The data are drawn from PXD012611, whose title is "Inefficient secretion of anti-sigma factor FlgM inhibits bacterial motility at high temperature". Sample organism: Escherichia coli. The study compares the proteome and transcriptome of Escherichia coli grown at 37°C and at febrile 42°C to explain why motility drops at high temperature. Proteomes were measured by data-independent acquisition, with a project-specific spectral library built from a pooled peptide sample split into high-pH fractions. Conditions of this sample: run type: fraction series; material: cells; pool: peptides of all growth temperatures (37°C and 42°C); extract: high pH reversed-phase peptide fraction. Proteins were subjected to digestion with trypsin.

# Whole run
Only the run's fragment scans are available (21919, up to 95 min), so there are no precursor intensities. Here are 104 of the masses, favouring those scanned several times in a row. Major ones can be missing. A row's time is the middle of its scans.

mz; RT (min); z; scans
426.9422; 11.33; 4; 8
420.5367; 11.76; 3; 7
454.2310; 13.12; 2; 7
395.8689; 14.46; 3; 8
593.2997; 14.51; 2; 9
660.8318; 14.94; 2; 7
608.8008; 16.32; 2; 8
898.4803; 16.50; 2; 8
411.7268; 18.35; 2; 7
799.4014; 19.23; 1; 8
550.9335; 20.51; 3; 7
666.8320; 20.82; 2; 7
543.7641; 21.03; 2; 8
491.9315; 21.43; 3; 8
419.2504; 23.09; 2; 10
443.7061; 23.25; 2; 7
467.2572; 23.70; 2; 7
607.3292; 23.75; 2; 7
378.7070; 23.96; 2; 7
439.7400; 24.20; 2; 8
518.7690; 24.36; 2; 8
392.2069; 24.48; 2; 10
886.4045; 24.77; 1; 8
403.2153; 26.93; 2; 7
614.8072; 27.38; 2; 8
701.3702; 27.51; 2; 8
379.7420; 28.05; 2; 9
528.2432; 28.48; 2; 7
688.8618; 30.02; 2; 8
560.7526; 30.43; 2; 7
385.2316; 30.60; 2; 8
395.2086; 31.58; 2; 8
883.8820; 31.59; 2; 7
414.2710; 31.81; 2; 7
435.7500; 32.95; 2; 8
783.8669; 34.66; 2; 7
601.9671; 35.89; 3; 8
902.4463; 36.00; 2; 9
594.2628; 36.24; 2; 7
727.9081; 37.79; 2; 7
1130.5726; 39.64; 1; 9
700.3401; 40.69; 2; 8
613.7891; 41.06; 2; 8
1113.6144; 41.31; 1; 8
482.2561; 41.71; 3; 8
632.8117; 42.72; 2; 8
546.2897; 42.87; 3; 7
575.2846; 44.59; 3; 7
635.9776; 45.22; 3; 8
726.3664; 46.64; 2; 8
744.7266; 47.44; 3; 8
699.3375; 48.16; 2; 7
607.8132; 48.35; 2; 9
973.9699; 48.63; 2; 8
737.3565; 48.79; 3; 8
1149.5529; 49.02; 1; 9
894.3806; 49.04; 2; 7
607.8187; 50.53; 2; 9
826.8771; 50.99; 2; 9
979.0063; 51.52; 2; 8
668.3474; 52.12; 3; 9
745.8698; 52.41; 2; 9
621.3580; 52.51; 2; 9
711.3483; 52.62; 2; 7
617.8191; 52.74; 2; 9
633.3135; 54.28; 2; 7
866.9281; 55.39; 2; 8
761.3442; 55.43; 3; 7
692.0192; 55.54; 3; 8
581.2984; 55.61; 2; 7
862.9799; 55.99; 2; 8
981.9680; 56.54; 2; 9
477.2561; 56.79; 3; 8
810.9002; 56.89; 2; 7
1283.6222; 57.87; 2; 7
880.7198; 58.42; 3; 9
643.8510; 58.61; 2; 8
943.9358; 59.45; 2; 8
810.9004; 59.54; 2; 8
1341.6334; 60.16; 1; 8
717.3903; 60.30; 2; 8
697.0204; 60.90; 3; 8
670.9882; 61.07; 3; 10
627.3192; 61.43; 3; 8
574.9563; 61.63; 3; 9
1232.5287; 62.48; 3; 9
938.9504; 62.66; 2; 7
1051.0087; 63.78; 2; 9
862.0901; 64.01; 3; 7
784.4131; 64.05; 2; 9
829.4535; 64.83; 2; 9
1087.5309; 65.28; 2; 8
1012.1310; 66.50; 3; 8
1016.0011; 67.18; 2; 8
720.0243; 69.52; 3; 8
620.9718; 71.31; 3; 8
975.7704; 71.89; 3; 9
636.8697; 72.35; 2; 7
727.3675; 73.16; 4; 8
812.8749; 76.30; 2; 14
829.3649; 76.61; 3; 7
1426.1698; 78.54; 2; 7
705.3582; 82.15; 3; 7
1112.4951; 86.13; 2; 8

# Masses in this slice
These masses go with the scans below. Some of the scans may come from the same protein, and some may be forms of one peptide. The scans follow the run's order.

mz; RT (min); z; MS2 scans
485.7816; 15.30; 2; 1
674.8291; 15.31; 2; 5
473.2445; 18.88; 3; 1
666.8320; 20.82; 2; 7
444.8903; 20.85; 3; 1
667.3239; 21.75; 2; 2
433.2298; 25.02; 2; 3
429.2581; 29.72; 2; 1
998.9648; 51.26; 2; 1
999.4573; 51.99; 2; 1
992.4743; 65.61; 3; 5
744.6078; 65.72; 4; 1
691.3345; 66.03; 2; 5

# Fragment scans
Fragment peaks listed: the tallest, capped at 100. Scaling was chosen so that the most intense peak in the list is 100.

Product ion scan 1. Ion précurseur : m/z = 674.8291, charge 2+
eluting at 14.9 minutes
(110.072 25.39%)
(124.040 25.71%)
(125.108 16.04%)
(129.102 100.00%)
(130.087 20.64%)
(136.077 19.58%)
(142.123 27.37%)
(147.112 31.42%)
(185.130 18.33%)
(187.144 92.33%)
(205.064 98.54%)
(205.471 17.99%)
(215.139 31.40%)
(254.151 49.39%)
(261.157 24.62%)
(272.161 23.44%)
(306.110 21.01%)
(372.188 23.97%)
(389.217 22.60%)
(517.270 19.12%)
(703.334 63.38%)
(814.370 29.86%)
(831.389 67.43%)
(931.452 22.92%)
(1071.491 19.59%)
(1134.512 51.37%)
Assignments: y1 (147.112); y2 (261.157); y3 (389.217); y4 (517.270); y6 (703.334); y7 (831.389); y10 (1134.512); b2 (215.139); b3 (272.161); y1-H2O (129.102); y1-NH3 (130.087); y3-NH3 (372.188); b3-H2O (254.151); b8-H2O (814.370); b10-NH3 (1071.491); a2 (187.144); internal-GM[Oxidation] (205.064); internal-TGM[Oxidation] (306.110)
ID: LTGM[Oxidation]VQDAQQNK
P(correct): 0.99
From: Glycerophosphodiester phosphodiesterase, periplasmic (glpQ, P09394)

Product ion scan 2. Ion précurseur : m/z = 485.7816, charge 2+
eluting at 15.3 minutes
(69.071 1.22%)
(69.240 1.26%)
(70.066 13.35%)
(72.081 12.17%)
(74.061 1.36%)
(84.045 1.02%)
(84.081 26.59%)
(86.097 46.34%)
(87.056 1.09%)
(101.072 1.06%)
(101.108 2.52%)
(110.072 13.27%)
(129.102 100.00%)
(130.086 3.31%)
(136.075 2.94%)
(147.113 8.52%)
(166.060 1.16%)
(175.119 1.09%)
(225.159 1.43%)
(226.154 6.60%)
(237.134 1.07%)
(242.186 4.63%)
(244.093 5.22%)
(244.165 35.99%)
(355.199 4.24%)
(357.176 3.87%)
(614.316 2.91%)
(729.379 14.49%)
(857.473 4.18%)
Assignments: y1 (147.113); y2 (244.165); y6 (729.379); y7 (857.473); b2 (242.186); y1-H2O (129.102); y1-NH3 (130.086); y2-H2O (226.154); y3-H2O (355.199); b2-NH3 (225.159); internal-NE (244.093); internal-NEL (357.176); imm(P) (70.066); imm(E-H2O) (84.045); imm(K-NH3) (84.081); imm(L/I) (86.097); imm(N) (87.056); imm(K) (101.108)
ID: IKNELEPK
P(correct): 0.99
From: Glycerophosphodiester phosphodiesterase, periplasmic (glpQ, P09394)

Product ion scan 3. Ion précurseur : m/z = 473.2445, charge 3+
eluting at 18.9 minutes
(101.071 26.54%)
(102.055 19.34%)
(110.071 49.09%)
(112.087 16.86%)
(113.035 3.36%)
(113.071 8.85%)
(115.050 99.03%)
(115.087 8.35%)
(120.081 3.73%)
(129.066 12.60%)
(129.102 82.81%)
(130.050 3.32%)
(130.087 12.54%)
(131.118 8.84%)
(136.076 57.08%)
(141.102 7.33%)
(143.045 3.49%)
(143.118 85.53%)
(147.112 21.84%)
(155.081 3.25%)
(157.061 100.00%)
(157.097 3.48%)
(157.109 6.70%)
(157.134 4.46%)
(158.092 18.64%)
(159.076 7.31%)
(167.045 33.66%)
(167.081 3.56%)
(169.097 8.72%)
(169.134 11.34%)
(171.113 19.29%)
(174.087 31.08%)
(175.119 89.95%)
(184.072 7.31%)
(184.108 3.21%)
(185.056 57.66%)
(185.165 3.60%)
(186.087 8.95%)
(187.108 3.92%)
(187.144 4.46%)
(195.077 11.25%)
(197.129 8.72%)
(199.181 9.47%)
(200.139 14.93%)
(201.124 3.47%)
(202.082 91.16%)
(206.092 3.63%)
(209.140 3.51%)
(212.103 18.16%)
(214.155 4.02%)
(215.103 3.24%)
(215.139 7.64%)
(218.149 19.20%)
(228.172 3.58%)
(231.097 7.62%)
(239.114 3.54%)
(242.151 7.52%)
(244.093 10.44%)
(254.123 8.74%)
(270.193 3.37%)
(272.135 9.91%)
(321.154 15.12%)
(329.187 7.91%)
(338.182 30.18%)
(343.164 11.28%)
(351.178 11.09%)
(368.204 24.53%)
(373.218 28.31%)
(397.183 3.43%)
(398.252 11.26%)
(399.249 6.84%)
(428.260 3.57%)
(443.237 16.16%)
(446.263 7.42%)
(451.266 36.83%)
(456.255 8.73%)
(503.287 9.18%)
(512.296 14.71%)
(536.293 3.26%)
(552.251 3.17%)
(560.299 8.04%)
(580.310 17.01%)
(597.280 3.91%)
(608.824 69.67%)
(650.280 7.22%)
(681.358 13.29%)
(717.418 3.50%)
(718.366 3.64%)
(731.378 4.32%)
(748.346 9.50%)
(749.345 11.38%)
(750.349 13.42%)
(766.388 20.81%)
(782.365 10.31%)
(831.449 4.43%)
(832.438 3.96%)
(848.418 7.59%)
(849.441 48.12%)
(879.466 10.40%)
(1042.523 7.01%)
Assignments: y1 (175.119); y2 (338.182); y3 (451.266); y4 (580.310); y5 (681.358); y7 (849.441); y9²⁺ (560.299); y10²⁺ (608.824); b2 (202.082); y1-H2O (157.109); y1-NH3 (158.092); y2-NH3 (321.154); b2-H2O (184.072); b2-NH3 (185.056); b5-NH3 (552.251); a2 (174.087); internal-PNR (368.204); internal-PNRPA (536.293); imm(E) (102.055); imm(R-NH3) (112.087); imm(Y) (136.076)
ID: SNPNRPATEIYR
P(correct): 0.99
From: Putative periplasmic trehalase (treA, Q8XDH7)
Probably mixed in: RIQNAGTEVVEAK (3+, m/z 472.26): y1 (147.112); y2 (218.149); b2 (270.193); b3 (398.252); y4 (446.263); b4 (512.296); y8 (832.438)

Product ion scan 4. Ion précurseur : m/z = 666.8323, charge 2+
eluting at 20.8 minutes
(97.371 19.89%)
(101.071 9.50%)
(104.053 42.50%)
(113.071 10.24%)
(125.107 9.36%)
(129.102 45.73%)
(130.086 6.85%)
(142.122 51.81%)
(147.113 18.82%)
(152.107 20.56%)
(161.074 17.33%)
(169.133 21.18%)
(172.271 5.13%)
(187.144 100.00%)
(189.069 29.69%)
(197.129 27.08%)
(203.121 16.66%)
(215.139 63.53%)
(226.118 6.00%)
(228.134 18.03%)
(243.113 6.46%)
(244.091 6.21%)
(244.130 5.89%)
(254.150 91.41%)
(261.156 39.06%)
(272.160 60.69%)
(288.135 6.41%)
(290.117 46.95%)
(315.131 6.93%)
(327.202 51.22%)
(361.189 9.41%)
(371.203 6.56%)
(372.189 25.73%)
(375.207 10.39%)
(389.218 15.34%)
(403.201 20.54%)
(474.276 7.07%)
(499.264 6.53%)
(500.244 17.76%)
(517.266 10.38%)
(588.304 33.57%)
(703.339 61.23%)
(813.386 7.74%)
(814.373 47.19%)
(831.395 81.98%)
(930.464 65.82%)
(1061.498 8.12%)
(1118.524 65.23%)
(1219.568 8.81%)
Against scan 1, the neutral mass is about 15.99 Da lighter. Recurring here: scan 1's b2, b3, y1, y2, y3, y4, y6 and y7. Shifted by that mass: scan 1's y10 to 1118.524.
Assignments: y1 (147.113); y2 (261.156); y3 (389.218); y4 (517.266); y5 (588.304); y6 (703.339); y7 (831.395); y8 (930.464); y9 (1061.498); y10 (1118.524); y11 (1219.568); b2 (215.139); b3 (272.160); b4 (403.201); y1-H2O (129.102); y1-NH3 (130.086); y2-NH3 (244.130); y3-H2O (371.203); y3-NH3 (372.189); y4-H2O (499.264); y4-NH3 (500.244); y7-H2O (813.386); y7-NH3 (814.373); b2-H2O (197.129); b3-H2O (254.150); a2 (187.144); a4 (375.207); internal-GM-CO (161.074); internal-GM (189.069); internal-VQ (228.134); internal-QD (244.091); internal-GMV (288.135); internal-TGM (290.117); internal-QDA (315.131); imm(Q) (101.071); imm(M) (104.053)
ID: LTGMVQDAQQNK
P(correct): 0.99
From: Glycerophosphodiester phosphodiesterase, periplasmic (glpQ, P09394)

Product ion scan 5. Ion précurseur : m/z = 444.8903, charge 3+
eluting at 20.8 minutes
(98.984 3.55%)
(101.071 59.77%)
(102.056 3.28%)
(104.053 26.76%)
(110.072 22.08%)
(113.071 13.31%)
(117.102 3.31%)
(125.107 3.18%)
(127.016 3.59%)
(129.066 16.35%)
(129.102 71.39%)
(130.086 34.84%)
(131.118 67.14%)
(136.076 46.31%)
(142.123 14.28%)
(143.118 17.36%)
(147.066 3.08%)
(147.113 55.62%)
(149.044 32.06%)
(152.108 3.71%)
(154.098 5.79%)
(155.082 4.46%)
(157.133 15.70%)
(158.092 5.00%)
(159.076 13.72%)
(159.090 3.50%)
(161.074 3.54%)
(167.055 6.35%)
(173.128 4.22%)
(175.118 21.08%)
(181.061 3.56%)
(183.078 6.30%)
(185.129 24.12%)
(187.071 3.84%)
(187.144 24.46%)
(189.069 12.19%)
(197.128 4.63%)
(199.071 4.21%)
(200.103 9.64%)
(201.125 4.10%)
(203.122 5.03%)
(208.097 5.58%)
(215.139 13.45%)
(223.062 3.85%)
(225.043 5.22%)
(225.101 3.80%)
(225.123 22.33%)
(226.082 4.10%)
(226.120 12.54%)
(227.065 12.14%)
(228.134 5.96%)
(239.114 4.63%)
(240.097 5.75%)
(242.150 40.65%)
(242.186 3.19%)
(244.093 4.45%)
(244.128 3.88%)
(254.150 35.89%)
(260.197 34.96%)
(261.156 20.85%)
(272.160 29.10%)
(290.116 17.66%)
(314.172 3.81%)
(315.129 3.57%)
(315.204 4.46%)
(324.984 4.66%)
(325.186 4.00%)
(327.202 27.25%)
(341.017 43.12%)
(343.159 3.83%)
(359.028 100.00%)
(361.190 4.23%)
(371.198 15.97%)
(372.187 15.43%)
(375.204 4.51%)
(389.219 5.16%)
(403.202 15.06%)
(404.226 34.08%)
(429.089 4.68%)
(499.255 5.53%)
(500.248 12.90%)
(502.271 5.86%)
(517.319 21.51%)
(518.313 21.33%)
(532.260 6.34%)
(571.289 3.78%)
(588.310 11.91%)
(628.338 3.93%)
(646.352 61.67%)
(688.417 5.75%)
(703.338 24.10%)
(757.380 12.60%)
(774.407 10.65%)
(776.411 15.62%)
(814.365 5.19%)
The same neutral mass as scan 4, at another charge and at about the same time. Recurring here: scan 4's b2, b3, b4, y1, y2, y3, y5 and y6.
Assignments: y1 (147.113); y2 (261.156); y3 (389.219); y5 (588.310); y6 (703.338); b2 (215.139); b3 (272.160); b4 (403.202); b5 (502.271); y1-H2O (129.102); y1-NH3 (130.086); y2-NH3 (244.128); y3-NH3 (372.187); y4-NH3 (500.248); y5-NH3 (571.289); y7-NH3 (814.365); b2-H2O (197.128); b3-H2O (254.150); a2 (187.144); a4 (375.204); internal-TGM (290.116); internal-QDA (315.129); internal-VQD (343.159); imm(Q) (101.071); imm(M) (104.053)
ID: LTGMVQDAQQNK
P(correct): 0.99
From: Glycerophosphodiester phosphodiesterase, periplasmic (glpQ, P09394)

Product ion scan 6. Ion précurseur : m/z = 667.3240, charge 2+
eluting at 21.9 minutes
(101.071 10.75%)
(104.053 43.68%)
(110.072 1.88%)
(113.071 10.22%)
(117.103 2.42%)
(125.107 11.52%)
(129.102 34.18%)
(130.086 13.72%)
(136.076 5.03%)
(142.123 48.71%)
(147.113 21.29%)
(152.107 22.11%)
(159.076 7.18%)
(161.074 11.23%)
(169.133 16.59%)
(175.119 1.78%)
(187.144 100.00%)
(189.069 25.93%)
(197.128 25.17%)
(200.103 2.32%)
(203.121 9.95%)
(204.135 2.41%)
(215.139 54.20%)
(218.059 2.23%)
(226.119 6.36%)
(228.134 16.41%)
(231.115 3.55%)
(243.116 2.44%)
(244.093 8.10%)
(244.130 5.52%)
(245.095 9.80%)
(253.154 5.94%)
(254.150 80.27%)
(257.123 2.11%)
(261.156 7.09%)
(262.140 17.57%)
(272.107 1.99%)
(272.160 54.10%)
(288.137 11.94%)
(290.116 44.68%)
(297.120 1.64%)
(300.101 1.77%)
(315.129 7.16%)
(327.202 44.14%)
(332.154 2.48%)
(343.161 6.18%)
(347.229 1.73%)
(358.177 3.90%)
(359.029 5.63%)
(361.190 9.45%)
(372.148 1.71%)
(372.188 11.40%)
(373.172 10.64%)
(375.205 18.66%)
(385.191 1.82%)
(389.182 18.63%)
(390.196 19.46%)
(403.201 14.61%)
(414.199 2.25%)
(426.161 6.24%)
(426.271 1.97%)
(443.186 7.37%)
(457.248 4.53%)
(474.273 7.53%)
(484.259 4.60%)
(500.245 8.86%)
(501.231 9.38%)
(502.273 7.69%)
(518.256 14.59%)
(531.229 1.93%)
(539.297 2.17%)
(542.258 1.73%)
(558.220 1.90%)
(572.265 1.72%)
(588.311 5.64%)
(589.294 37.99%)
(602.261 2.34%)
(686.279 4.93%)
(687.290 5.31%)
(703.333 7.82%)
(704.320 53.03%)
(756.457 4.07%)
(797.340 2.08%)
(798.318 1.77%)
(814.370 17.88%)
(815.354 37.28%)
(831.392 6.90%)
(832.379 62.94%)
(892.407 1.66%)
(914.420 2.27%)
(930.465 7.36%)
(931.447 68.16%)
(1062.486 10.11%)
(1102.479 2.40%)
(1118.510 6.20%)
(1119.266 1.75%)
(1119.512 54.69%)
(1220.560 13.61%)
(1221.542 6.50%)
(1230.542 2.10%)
Relative to scan 4, this peptide measures about 0.98 Da heavier. Recurring here: scan 4's b2, b3, b4 and y1. Moved by the same mass: that scan's y2 to 262.140, y3 to 390.196, y4 to 518.256, y5 to 589.294, y6 to 704.320.
Assignments: y1 (147.113); y2 (262.140); y3 (390.196); y4 (518.256); y5 (589.294); y6 (704.320); y7 (832.379); y8 (931.447); y9 (1062.486); y10 (1119.512); y11 (1220.560); b2 (215.139); b3 (272.160); b4 (403.201); b5 (502.273); y1-H2O (129.102); y1-NH3 (130.086); y2-H2O (244.130); y3-H2O (372.188); y3-NH3 (373.172); y4-H2O (500.245); y4-NH3 (501.231); y5-NH3 (572.265); y6-NH3 (687.290); y7-H2O (814.370); y7-NH3 (815.354); y8-NH3 (914.420); y10-NH3 (1102.479); b2-H2O (197.128); b3-H2O (254.150); b4-H2O (385.191); b5-H2O (484.259); a2 (187.144); a4 (375.205); a5 (474.273); internal-TG (159.076); internal-GM-CO (161.074); internal-GM (189.069); internal-AQ (200.103); internal-MV-CO (203.121); internal-VQ (228.134); internal-MV (231.115); internal-QD (244.093); internal-QQ (257.123); internal-TGM-H2O (272.107); internal-GMV (288.137); internal-TGM (290.116); internal-QDA (315.129); internal-VQD (343.161); internal-TGMV (389.182); internal-VQDA (414.199); internal-QDAQ (443.186); imm(Q) (101.071); imm(M) (104.053)
ID: LTGMVQDAQQN[Deamidated]K
P(correct): 0.95
From: Glycerophosphodiester phosphodiesterase, periplasmic (glpQ, P09394)

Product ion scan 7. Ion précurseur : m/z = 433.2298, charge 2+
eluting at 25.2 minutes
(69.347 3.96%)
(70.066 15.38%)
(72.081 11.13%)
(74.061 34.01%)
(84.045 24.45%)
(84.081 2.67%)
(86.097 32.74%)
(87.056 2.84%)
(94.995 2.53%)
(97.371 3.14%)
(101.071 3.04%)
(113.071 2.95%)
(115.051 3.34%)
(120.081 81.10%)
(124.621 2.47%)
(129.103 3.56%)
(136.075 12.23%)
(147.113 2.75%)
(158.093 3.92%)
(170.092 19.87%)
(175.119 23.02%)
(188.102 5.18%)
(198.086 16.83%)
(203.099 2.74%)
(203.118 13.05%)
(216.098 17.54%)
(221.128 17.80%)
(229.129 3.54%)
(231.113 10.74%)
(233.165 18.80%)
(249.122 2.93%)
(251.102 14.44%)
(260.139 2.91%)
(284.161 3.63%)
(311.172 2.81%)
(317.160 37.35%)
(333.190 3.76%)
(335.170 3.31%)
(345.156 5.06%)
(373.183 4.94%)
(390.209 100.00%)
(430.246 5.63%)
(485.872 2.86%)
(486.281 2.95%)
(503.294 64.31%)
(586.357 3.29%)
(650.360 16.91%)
Assignments: y1 (175.119); y3 (333.190); y4 (390.209); y5 (503.294); y6 (650.360); b2 (115.051); b3 (216.098); y1-NH3 (158.093); y2-NH3 (229.129); y4-NH3 (373.183); b3-H2O (198.086); b4-H2O (345.156); a2 (87.056); a3 (188.102); internal-TF-CO (221.128); internal-TF-H2O (231.113); internal-TF (249.122); imm(T) (74.061); imm(L/I) (86.097); imm(F) (120.081)
ID: GGTFLGSAR
P(correct): 0.99
From: ATP-dependent 6-phosphofructokinase isozyme 1 (pfkA, P0A797)

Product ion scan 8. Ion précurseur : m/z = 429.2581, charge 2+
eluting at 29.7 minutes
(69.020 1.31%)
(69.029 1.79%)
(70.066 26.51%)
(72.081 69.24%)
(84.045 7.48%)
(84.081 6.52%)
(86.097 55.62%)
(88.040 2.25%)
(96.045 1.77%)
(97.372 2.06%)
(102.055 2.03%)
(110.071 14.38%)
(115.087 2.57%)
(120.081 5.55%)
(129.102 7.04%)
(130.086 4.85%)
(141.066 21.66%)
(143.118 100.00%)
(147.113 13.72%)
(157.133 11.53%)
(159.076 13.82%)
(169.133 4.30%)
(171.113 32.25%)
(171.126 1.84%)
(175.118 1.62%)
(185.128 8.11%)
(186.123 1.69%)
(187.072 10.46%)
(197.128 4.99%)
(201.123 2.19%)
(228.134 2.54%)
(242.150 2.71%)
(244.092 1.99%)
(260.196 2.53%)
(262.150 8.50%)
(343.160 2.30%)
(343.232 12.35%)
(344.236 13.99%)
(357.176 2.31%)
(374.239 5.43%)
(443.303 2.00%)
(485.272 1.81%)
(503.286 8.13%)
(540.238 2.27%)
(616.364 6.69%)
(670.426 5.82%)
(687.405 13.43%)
Assignments: y1 (147.113); y2 (260.196); y3 (374.239); y4 (503.286); y5 (616.364); y6 (687.405); b2 (171.113); b3 (242.150); y1-H2O (129.102); y1-NH3 (130.086); y4-H2O (485.272); a2 (143.118); internal-AI-CO (157.133); internal-AI (185.128); internal-NL (228.134); internal-EN (244.092); internal-IEN (357.176); imm(V) (72.081); imm(E-H2O) (84.045); imm(K-NH3) (84.081); imm(L/I) (86.097); imm(E) (102.055)
ID: AVAIENLK
P(correct): 0.99
From: ATP-dependent 6-phosphofructokinase isozyme 1 (pfkA, P0A797)

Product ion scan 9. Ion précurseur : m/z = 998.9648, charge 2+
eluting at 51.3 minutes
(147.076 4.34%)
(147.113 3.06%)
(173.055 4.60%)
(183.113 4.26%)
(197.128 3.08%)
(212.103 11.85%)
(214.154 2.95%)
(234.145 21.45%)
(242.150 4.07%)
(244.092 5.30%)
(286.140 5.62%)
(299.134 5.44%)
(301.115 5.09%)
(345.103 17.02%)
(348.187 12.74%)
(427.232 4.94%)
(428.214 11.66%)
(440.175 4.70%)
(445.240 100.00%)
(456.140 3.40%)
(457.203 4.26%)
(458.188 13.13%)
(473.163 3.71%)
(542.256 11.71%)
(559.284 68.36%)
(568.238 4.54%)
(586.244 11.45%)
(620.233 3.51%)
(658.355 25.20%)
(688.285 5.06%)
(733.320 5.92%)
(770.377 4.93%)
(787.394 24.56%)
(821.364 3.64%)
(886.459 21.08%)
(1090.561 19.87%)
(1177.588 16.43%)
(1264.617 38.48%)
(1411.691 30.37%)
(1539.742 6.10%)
Assignments: y1 (147.113); y2 (234.145); y3 (348.187); y4 (445.240); y5 (559.284); y6 (658.355); y7 (787.394); y8 (886.459); y10 (1090.561); y11 (1177.588); y12 (1264.617); y13 (1411.691); y14 (1539.742); y14²⁺ (770.377); b3 (286.140); b5 (458.188); b6 (586.244); b7 (733.320); y4-H2O (427.232); y4-NH3 (428.214); y5-NH3 (542.256); b5-H2O (440.175); b6-H2O (568.238); internal-GD (173.055); internal-NP (212.103); internal-DQ (244.092); internal-PNS (299.134); internal-GDQ (301.115); internal-GDGD (345.103)
ID: IGDGDQFSSGFVEVNPNSK
P(correct): 0.99
From: Disulfide-bond oxidoreductase YghU (yghU, Q46845)

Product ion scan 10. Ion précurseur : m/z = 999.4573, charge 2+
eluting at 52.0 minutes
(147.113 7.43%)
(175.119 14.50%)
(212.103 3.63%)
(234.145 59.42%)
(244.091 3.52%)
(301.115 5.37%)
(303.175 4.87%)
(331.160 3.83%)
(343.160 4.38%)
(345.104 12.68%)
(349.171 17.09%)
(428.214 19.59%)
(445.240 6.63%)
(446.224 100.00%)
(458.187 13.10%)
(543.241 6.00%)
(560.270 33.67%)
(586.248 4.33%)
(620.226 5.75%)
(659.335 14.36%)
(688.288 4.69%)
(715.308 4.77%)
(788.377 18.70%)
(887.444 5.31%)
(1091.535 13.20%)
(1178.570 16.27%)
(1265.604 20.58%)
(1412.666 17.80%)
Against scan 9, this peptide measures about 0.99 Da heavier. Shared peaks include that scan's b5, b6, y1 and y2. Shifted by that mass: scan 9's y3 to 349.171, y4 to 446.224, y5 to 560.270, y6 to 659.335, y7 to 788.377.
Assignments: y1 (147.113); y2 (234.145); y3 (349.171); y4 (446.224); y5 (560.270); y6 (659.335); y7 (788.377); y8 (887.444); y10 (1091.535); y11 (1178.570); y12 (1265.604); y13 (1412.666); b4 (343.160); b5 (458.187); b6 (586.248); y3-H2O (331.160); y4-H2O (428.214); y5-NH3 (543.241); b7-H2O (715.308); internal-NP (212.103); internal-DQ (244.091); internal-GDQ (301.115); internal-GDGD (345.104)
ID: IGDGDQFSSGFVEVNPN[Deamidated]SK
P(correct): 0.99
From: Disulfide-bond oxidoreductase YghU (yghU, Q46845)

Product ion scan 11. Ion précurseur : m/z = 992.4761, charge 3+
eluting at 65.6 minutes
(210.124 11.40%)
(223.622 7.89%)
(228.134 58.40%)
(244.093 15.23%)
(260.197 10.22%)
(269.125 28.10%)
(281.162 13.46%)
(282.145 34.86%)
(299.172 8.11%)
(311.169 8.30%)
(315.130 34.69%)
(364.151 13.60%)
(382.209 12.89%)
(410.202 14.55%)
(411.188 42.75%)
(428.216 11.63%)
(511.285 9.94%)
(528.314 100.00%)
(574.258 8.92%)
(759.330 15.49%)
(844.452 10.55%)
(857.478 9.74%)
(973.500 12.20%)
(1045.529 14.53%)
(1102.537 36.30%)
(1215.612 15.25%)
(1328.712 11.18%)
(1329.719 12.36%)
Assignments: y2 (260.197); y5 (528.314); y8 (844.452); y9 (973.500); y10 (1102.537); y11 (1215.612); y12 (1328.712); b2 (228.134); b3 (299.172); b4 (428.216); y5-NH3 (511.285); b2-H2O (210.124); b3-H2O (281.162); b3-NH3 (282.145); b4-H2O (410.202); b4-NH3 (411.188); b5-NH3 (574.258); b7-H2O (759.330); internal-ADG (244.093); internal-PGN (269.125); internal-AEY (364.151); internal-PGNI (382.209); y12 13C (1329.719)
ID: QVAEYADGIGPDYHMLIEETSQPGNIK
P(correct): 0.90
From: Glycerophosphodiester phosphodiesterase, periplasmic (glpQ, P09394)

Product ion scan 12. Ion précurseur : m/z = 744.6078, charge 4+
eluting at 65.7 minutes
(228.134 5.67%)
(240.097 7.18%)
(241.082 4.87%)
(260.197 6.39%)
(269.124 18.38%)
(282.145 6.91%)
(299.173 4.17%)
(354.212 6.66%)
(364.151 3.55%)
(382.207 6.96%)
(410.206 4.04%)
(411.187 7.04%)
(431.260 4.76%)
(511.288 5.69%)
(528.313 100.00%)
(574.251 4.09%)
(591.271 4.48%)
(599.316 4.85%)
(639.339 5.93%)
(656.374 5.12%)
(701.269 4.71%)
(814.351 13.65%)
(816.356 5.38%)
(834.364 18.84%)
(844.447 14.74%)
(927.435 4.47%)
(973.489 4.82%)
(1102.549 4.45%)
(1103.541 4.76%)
The same neutral mass as scan 11, in a different charge state and at about the same time. Shared peaks include that scan's b2, b3, y2, y5, y8, y9 and y10.
Assignments: y2 (260.197); y4 (431.260); y5 (528.313); y6 (656.374); y8 (844.447); y9 (973.489); y10 (1102.549); b2 (228.134); b3 (299.173); b5 (591.271); b8 (834.364); y5-NH3 (511.288); y6-NH3 (639.339); y11-H2O²⁺ (599.316); b3-NH3 (282.145); b4-H2O (410.206); b4-NH3 (411.187); b5-NH3 (574.251); b8-H2O (816.356); internal-PGN (269.124); internal-AEY (364.151); internal-PGNI (382.207)
ID: QVAEYADGIGPDYHMLIEETSQPGNIK
P(correct): 0.90
From: Glycerophosphodiester phosphodiesterase, periplasmic (glpQ, P09394)

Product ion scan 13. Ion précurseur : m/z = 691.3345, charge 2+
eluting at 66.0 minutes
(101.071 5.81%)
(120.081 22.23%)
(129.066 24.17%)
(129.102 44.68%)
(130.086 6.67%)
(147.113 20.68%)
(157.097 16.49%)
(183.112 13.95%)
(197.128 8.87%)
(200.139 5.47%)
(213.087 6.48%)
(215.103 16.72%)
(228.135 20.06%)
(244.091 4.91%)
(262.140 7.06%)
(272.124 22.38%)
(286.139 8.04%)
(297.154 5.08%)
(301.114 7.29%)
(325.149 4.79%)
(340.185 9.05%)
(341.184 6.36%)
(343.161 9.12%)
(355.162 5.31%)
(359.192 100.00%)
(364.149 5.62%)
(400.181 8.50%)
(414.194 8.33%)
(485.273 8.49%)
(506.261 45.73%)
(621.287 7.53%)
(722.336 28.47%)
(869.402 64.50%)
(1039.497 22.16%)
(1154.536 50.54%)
Assignments: y1 (147.113); y2 (262.140); y3 (359.192); y4 (506.261); y5 (621.287); y6 (722.336); y7 (869.402); y10 (1154.536); b2 (129.066); b3 (228.135); b4 (343.161); b5 (400.181); y1-H2O (129.102); y1-NH3 (130.086); y3-H2O (341.184); b4-H2O (325.149); a2 (101.071); a3 (200.139); internal-GV (157.097); internal-PD (213.087); internal-VN[Deamidated] (215.103); internal-GVN[Deamidated] (272.124); internal-N[Deamidated]GL (286.139); internal-FTD (364.149); imm(F) (120.081)
ID: AGVN[Deamidated]GLFTDFPDK
P(correct): 0.99
From: Glycerophosphodiester phosphodiesterase, periplasmic (glpQ, P09394)

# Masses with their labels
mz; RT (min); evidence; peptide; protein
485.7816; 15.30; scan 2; IKNELEPK; glpQ
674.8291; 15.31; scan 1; LTGM[Oxidation]VQDAQQNK; glpQ
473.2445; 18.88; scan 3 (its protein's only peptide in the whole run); SNPNRPATEIYR; treA (rests on one peptide)
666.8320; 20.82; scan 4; LTGMVQDAQQNK; glpQ
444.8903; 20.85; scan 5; LTGMVQDAQQNK; glpQ
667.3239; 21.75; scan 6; LTGMVQDAQQN[Deamidated]K; glpQ
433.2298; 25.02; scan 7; GGTFLGSAR; pfkA
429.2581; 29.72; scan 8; AVAIENLK; pfkA
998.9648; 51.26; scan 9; IGDGDQFSSGFVEVNPNSK; yghU
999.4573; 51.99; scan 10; IGDGDQFSSGFVEVNPN[Deamidated]SK; yghU
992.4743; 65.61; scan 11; QVAEYADGIGPDYHMLIEETSQPGNIK; glpQ
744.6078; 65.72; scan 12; QVAEYADGIGPDYHMLIEETSQPGNIK; glpQ
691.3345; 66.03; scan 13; AGVN[Deamidated]GLFTDFPDK; glpQ

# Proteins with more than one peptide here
- Scans 1, 2, 4, 5, 6, 11, 12 and 13: 4 peptides of Glycerophosphodiester phosphodiesterase, periplasmic (glpQ, P09394). These scans cover residues 218-225, 269-307 and 338-350 of its 358 residues.
- Scans 7 and 8: 2 peptides of ATP-dependent 6-phosphofructokinase isozyme 1 (pfkA, P0A797). These scans cover residues 65-73 and 84-91 of its 320 residues.